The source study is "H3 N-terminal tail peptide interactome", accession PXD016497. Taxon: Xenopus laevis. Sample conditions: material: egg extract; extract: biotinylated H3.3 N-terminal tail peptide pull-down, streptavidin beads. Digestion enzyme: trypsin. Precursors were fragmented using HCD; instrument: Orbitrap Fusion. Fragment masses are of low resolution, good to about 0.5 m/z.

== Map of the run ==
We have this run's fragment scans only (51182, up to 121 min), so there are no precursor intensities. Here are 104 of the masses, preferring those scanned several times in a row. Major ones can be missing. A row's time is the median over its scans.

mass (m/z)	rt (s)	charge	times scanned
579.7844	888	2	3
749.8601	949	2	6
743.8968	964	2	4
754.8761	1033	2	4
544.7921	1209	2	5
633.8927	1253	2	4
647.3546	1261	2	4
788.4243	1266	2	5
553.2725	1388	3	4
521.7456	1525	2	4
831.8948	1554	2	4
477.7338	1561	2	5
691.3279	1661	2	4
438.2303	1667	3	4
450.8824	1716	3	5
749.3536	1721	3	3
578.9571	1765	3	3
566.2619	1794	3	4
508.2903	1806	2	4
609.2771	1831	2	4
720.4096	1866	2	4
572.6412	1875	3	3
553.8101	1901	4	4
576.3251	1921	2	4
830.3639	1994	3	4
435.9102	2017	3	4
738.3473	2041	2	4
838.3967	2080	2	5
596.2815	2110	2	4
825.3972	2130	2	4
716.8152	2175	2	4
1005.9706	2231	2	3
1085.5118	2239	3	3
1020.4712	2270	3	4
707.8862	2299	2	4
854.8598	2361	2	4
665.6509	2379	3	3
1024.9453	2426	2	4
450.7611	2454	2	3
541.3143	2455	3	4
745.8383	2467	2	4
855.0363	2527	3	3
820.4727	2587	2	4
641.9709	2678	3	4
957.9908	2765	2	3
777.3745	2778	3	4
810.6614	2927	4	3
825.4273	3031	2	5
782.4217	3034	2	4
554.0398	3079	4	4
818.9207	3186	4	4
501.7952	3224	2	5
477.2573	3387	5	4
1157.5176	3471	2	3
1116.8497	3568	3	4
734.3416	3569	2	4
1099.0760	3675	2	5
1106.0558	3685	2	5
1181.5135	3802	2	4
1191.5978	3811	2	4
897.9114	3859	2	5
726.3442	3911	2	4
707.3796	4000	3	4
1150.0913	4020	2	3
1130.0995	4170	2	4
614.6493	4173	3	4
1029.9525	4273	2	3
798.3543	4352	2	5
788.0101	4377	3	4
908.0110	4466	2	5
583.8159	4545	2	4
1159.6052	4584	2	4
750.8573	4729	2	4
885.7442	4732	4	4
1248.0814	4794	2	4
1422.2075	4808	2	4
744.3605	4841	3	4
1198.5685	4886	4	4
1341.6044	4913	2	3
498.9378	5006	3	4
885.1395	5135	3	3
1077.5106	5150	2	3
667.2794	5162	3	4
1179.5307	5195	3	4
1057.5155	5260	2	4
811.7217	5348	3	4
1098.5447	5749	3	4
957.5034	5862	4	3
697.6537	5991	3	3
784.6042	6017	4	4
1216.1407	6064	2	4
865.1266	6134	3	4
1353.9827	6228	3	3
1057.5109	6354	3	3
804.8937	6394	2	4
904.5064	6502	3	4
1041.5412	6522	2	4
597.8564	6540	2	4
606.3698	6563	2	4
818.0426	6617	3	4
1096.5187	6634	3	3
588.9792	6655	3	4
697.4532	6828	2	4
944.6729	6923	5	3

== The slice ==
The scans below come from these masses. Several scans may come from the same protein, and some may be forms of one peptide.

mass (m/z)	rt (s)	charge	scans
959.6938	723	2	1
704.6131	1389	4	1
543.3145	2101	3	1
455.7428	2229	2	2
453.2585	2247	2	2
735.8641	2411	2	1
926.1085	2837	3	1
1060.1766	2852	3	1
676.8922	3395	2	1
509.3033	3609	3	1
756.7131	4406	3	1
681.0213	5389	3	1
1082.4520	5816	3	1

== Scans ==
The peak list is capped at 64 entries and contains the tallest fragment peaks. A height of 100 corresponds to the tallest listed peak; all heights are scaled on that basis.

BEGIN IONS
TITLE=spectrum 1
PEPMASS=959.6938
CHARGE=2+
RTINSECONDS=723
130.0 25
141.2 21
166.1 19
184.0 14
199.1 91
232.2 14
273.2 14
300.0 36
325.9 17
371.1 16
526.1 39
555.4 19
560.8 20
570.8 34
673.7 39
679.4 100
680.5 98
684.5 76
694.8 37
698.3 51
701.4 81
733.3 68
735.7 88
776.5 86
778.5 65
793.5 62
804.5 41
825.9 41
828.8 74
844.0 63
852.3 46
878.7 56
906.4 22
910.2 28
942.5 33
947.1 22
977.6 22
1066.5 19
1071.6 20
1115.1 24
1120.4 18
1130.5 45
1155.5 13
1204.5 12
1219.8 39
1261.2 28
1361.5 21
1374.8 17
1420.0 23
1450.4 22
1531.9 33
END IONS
Match: no confident match

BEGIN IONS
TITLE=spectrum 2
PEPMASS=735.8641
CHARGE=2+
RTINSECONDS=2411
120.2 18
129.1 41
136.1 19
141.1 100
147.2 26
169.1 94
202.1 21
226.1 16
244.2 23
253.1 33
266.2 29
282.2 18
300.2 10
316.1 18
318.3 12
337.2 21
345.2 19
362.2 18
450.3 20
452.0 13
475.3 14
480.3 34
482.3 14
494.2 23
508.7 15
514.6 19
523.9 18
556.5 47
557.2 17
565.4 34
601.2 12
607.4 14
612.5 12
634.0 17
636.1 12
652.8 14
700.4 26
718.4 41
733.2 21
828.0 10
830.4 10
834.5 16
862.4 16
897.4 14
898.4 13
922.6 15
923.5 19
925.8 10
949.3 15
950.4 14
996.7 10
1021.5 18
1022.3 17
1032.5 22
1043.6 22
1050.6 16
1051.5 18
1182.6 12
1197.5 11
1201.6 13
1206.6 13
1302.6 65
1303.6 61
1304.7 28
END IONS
Match: APPALVGSHAESTFS (almost certain, 99%)
Interpreted peaks: [(120.2, "F immonium"), (141.1, "a2"), (169.1, "b2"), (253.1, "y2"), (266.2, "b3"), (337.2, "b4"), (450.3, "b5"), (700.4, "y14²⁺"), (830.4, "b9"), (1021.5, "y10"), (1302.6, "y13"), (1303.6, "y13 isotope")]

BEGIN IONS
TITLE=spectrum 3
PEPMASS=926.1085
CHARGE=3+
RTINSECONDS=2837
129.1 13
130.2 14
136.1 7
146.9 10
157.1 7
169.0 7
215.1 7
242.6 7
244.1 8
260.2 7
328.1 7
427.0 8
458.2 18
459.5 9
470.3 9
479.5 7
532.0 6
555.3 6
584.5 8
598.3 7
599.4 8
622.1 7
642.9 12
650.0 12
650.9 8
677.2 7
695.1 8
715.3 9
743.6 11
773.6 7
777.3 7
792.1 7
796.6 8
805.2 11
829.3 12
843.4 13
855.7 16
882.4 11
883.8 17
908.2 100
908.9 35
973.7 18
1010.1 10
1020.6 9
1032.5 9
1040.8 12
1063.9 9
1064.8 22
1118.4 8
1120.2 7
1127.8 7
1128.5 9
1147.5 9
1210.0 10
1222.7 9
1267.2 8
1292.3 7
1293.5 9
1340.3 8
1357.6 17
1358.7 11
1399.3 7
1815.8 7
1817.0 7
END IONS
Match: VGSDYQAQIPECKPDNTSPSGNVELK (highly likely, 90%)
Interpreted peaks: [(129.1, "a2 or y1-H2O"), (136.1, "Y immonium"), (146.9, "y1"), (157.1, "b2"), (244.1, "b3"), (260.2, "y2"), (470.3, "y4-H2O"), (650.0, "b6"), (743.6, "y14²⁺"), (843.4, "y8"), (908.2, "y17²⁺"), (1063.9, "y20²⁺"), (1127.8, "y21²⁺"), (1210.0, "y22²⁺"), (1267.2, "y23²⁺"), (1357.6, "y13"), (1358.7, "y13 isotope")]

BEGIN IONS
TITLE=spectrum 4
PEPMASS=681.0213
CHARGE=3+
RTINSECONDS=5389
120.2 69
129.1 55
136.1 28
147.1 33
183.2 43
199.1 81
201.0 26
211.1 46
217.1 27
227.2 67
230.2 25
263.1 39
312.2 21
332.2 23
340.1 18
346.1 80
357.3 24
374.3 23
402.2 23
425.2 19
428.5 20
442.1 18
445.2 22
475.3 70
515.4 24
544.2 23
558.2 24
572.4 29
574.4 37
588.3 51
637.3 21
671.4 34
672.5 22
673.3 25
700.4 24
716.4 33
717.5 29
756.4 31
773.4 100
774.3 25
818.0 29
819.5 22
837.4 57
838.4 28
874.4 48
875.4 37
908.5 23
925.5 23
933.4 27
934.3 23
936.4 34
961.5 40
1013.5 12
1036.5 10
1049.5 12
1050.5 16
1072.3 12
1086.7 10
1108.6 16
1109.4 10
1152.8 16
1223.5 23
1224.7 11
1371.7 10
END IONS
Match: LLSEEVFDFSTGQITQVK (almost certain, 99%)
Interpreted peaks: [(120.2, "F immonium"), (129.1, "y1-H2O"), (147.1, "y1"), (199.1, "a2"), (227.2, "b2"), (357.3, "y3-NH3"), (374.3, "y3"), (425.2, "b4-H2O"), (475.3, "y4"), (544.2, "a5"), (572.4, "b5"), (588.3, "y5"), (671.4, "b6"), (716.4, "y6"), (773.4, "y7"), (774.3, "y7 isotope"), (874.4, "y8"), (933.4, "b8"), (961.5, "y9"), (1108.6, "y10"), (1109.4, "y10 isotope"), (1223.5, "y11"), (1224.7, "y11 isotope")]

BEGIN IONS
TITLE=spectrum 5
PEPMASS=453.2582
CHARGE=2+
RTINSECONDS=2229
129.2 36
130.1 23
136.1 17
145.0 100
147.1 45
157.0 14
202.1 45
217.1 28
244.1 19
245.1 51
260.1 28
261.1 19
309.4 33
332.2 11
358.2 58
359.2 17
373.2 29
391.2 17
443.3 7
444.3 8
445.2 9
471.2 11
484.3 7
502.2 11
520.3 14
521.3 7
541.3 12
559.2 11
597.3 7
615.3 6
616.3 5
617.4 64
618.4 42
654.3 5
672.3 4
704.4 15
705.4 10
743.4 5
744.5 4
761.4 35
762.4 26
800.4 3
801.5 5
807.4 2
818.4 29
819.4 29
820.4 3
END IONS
Match: SGGSPFLLK (almost certain, 99%)
Interpreted peaks: [(129.2, "y1-H2O"), (145.0, "b2"), (147.1, "y1"), (202.1, "b3"), (260.1, "y2"), (309.4, "y5²⁺"), (373.2, "y3"), (444.3, "precursor-H2O²⁺"), (520.3, "y4"), (617.4, "y5"), (704.4, "y6"), (743.4, "y7-H2O"), (761.4, "y7"), (800.4, "y8-H2O"), (801.5, "y8-NH3"), (818.4, "y8")]

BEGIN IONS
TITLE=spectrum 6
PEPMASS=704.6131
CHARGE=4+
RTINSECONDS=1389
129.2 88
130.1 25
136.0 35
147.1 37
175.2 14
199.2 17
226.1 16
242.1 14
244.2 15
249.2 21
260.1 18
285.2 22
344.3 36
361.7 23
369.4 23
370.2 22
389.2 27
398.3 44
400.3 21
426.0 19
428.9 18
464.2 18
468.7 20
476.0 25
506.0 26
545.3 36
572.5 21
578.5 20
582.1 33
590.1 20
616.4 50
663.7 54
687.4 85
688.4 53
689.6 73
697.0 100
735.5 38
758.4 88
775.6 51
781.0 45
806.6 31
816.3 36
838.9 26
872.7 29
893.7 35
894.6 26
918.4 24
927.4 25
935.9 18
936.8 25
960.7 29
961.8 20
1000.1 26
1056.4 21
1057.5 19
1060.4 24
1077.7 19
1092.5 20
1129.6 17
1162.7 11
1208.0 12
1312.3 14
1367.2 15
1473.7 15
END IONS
Match: KGVLPDQGVYNKPTDEEQEAALKER via the M+1 peak (almost certain, 99%)
Interpreted peaks: [(136.0, "Y immonium"), (175.2, "y1"), (285.2, "b3"), (344.3, "y6²⁺"), (398.3, "b4"), (506.0, "y13³⁺"), (545.3, "y4"), (616.4, "y5"), (687.4, "y6"), (758.4, "y13²⁺"), (806.6, "y21³⁺ or b15²⁺"), (816.3, "y7"), (935.9, "b17²⁺"), (1000.1, "b18²⁺")]

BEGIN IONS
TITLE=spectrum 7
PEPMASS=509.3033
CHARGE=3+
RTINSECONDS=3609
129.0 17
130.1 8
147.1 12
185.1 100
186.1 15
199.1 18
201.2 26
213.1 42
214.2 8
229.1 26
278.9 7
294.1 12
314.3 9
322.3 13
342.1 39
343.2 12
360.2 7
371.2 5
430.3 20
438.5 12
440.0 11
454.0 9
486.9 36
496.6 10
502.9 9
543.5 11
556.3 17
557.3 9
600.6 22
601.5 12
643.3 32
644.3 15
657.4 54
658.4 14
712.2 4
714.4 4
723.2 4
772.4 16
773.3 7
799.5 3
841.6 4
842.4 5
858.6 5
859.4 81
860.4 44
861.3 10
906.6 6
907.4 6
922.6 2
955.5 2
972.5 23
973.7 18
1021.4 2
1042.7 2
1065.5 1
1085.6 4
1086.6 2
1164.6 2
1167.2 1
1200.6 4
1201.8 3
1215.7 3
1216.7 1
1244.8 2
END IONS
Match: VILDLISESPVKGR (almost certain, 99%)
Interpreted peaks: [(185.1, "a2"), (213.1, "b2"), (278.9, "y5²⁺"), (322.3, "y6²⁺"), (342.1, "y3-H2O"), (360.2, "y3"), (430.3, "y8²⁺"), (438.5, "y12³⁺"), (486.9, "y9²⁺"), (543.5, "y10²⁺"), (556.3, "y5"), (600.6, "y11²⁺"), (643.3, "y6"), (644.3, "y6 isotope"), (657.4, "y12²⁺"), (772.4, "y7"), (773.3, "y7 isotope"), (842.4, "y8-NH3"), (859.4, "y8"), (860.4, "y8 isotope"), (955.5, "y9-NH3"), (972.5, "y9"), (973.7, "y9 isotope"), (1085.6, "y10"), (1086.6, "y10 isotope"), (1200.6, "y11")]

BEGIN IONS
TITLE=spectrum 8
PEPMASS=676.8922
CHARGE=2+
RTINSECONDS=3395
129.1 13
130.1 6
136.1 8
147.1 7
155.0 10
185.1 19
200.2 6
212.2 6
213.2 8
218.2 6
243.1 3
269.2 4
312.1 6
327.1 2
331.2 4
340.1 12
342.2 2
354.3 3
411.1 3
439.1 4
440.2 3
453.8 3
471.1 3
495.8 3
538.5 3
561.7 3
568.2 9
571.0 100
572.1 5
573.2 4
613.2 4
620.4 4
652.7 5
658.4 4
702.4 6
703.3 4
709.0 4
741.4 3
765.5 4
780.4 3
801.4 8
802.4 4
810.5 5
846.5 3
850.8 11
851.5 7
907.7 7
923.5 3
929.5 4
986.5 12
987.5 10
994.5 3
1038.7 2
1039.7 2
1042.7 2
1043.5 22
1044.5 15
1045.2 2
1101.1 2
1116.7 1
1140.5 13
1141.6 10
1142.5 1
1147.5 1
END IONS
Match: LVPGGGAVEIELAK (almost certain, 99%)
Interpreted peaks: [(129.1, "y1-H2O"), (147.1, "y1"), (185.1, "a2"), (200.2, "y2-H2O"), (213.2, "b2"), (218.2, "y2"), (331.2, "y3"), (571.0, "y12²⁺"), (620.4, "y13²⁺"), (702.4, "y6"), (780.4, "b9"), (801.4, "y7"), (802.4, "y7 isotope"), (929.5, "y9"), (986.5, "y10"), (994.5, "a11"), (1043.5, "y11"), (1044.5, "y11 isotope"), (1140.5, "y12"), (1141.6, "y12 isotope")]

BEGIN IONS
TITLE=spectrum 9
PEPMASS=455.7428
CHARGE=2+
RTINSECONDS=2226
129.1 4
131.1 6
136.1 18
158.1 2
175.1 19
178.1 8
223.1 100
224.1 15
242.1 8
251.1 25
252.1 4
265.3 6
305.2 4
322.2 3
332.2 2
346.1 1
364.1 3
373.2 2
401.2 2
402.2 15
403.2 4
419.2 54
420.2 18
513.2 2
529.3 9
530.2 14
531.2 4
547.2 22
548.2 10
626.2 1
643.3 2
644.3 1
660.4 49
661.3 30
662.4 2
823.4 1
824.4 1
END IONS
Match: SYLQPFR (almost certain, 99%)
Interpreted peaks: [(136.1, "Y immonium"), (158.1, "y1-NH3"), (175.1, "y1"), (223.1, "a2"), (251.1, "b2"), (305.2, "y2-NH3"), (322.2, "y2"), (346.1, "b3-H2O"), (364.1, "b3"), (401.2, "y3-H2O"), (402.2, "y3-NH3"), (403.2, "y3-NH3 isotope"), (419.2, "y3"), (420.2, "y3 isotope"), (529.3, "y4-H2O"), (530.2, "y4-NH3"), (531.2, "y4-NH3 isotope"), (547.2, "y4"), (548.2, "y4 isotope"), (643.3, "y5-NH3"), (660.4, "y5"), (823.4, "y6")]

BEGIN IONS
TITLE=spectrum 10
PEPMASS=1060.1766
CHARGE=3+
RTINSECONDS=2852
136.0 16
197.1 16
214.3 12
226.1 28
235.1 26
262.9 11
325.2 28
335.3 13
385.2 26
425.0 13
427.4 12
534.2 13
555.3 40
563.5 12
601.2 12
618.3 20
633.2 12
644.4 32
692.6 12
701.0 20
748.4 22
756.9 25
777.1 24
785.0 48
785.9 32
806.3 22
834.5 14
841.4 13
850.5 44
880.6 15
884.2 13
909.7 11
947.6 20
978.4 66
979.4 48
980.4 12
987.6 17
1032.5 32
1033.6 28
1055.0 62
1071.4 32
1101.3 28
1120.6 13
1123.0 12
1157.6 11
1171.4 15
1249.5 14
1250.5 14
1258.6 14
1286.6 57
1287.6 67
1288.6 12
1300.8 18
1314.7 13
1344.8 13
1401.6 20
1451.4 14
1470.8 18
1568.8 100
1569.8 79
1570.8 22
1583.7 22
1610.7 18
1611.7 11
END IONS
Match: YVGGSDRDQPPNPQVPASQCNQWVGITHK (highly likely, 90%)
Interpreted peaks: [(136.0, "Y immonium"), (235.1, "a2"), (385.2, "y3"), (555.3, "y5"), (692.6, "b13²⁺"), (701.0, "y12²⁺"), (777.1, "y21³⁺"), (785.0, "y14²⁺"), (806.3, "b15²⁺"), (834.5, "y15²⁺"), (850.5, "b8"), (978.4, "b9"), (979.4, "b9 isotope"), (1101.3, "y20²⁺"), (1258.6, "a12"), (1286.6, "b12"), (1300.8, "y23²⁺"), (1401.6, "y25²⁺"), (1568.8, "y14"), (1569.8, "y14 isotope"), (1610.7, "b15"), (1611.7, "b15 isotope")]

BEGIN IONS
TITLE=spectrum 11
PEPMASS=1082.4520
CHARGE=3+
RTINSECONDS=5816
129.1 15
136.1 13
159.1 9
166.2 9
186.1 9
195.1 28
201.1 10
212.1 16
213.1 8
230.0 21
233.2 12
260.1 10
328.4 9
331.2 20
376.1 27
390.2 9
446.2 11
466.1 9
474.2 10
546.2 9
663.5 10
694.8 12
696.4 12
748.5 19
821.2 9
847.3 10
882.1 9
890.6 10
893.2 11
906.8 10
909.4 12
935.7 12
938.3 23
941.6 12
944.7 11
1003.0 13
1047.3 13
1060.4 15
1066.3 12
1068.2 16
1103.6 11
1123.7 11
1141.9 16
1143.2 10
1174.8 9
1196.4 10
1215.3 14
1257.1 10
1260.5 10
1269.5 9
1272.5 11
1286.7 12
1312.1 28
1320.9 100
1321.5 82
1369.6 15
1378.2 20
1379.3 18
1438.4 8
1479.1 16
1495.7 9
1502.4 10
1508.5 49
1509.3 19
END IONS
Match: TQPYDPNFYDETYDYGGFTMMFDDRR via the M+1 peak (highly likely, 85%); else TQPYDPN(+0.98)FYDETYDYGGFTMMFDDRR (less likely, 5%)
The extra dalton could be deamidation or an isotope peak.
Interpreted peaks (first sequence): [(136.1, "Y immonium"), (166.2, "y2²⁺"), (212.1, "b2-H2O"), (230.0, "b2"), (331.2, "y2"), (446.2, "y3"), (748.5, "y12²⁺"), (938.3, "y15²⁺"), (1060.4, "y17²⁺"), (1141.9, "y18²⁺"), (1215.3, "y19²⁺"), (1269.5, "b21²⁺"), (1320.9, "y21²⁺"), (1378.2, "y22²⁺"), (1495.7, "y12"), (1508.5, "y24²⁺")]

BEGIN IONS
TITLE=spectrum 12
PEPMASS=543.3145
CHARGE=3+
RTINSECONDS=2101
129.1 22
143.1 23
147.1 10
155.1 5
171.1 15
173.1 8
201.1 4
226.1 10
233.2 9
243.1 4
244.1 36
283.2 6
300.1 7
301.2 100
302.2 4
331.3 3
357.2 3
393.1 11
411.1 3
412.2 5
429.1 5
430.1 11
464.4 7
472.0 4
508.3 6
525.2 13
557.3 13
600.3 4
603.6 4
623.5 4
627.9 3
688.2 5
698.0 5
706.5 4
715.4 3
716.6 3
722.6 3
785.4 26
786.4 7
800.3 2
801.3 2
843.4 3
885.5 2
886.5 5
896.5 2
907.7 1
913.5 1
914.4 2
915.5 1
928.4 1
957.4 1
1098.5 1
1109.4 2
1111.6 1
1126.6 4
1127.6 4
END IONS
Match: IELENTQAEVKLLK (almost certain, 99%)
Interpreted peaks: [(129.1, "y1-H2O"), (147.1, "y1"), (226.1, "b2-NH3"), (301.2, "y5²⁺"), (600.3, "y5"), (1127.6, "b10")]

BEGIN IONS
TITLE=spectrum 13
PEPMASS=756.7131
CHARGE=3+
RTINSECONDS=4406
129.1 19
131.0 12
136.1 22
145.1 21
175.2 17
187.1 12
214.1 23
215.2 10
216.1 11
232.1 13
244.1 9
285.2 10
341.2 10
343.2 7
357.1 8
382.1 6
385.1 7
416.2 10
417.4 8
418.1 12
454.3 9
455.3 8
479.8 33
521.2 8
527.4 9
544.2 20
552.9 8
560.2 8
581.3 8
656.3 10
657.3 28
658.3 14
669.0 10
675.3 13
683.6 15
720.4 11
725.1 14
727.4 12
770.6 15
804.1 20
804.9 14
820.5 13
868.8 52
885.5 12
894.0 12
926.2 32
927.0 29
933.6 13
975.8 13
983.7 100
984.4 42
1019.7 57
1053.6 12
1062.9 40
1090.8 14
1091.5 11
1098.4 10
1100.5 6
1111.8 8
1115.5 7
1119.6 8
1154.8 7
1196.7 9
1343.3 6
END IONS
Match: SGSADDEQIREFYLLQLQR (almost certain, 99%)
Interpreted peaks: [(136.1, "Y immonium"), (145.1, "b2"), (175.2, "y1"), (214.1, "b3-H2O"), (232.1, "b3"), (285.2, "b4-H2O or y2-H2O"), (416.2, "y3"), (418.1, "b5"), (521.2, "b10-H2O²⁺"), (527.4, "y4-NH3"), (544.2, "y4"), (656.3, "y15³⁺"), (657.3, "y5"), (658.3, "y5 isotope"), (683.6, "y10²⁺"), (770.6, "y6"), (804.1, "y12²⁺"), (868.8, "y13²⁺"), (926.2, "y14²⁺"), (933.6, "y7"), (983.7, "y15²⁺ or b17²⁺"), (1053.6, "y17-H2O²⁺"), (1062.9, "y17²⁺"), (1091.5, "y18²⁺")]

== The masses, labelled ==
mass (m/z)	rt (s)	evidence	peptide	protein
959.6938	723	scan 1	no label	-
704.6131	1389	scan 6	KGVLPDQGVYNKPTDEEQEAALKER via the M+1 peak	Immunoglobulin-binding protein 1 (A0A974C653)
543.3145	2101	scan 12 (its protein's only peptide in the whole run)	IELENTQAEVKLLK	ELK domain-containing protein (A0A974HDY9) (rests on one peptide)
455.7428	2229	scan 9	SYLQPFR	LOC733268 protein (Q4V7H4)
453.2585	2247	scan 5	SGGSPFLLK	LOC733268 protein (Q4V7H4)
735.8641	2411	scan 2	APPALVGSHAESTFS	rcor2
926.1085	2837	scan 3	VGSDYQAQIPECKPDNTSPSGNVELK	rcor2
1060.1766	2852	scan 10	YVGGSDRDQPPNPQVPASQCNQWVGITHK	LOC733268 protein (Q4V7H4)
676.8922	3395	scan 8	LVPGGGAVEIELAK	cct8.L
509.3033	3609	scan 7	VILDLISESPVKGR	hnrnpk.S
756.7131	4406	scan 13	SGSADDEQIREFYLLQLQR	Immunoglobulin-binding protein 1 (A0A974C653)
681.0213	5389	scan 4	LLSEEVFDFSTGQITQVK	xpo1.S
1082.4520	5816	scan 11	TQPYDPNFYDETYDYGGFTMMFDDRR via the M+1 peak	hnrnpk.S

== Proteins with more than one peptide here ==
- Scans 2 and 3: 2 peptides of REST corepressor 2 (rcor2, Q6NRZ0). These scans cover residues 45-70 and 489-503 of its 503 residues.
- Scans 5, 9 and 10: 3 peptides of LOC733268 protein (LOC733268, Q4V7H4). These scans cover residues 63-71, 198-226 and 231-237 of its 276 residues.
- Scans 6 and 13: 2 peptides of Immunoglobulin-binding protein 1 (XELAEV_18038637mg, A0A974C653). These scans cover residues 200-218 and 297-321 of its 355 residues.
- Scans 7 and 11: 2 peptides of Heterogeneous nuclear ribonucleoprotein K (hnrnpk.S, Q7ZXK8). These scans cover residues 181-220 of its 399 residues.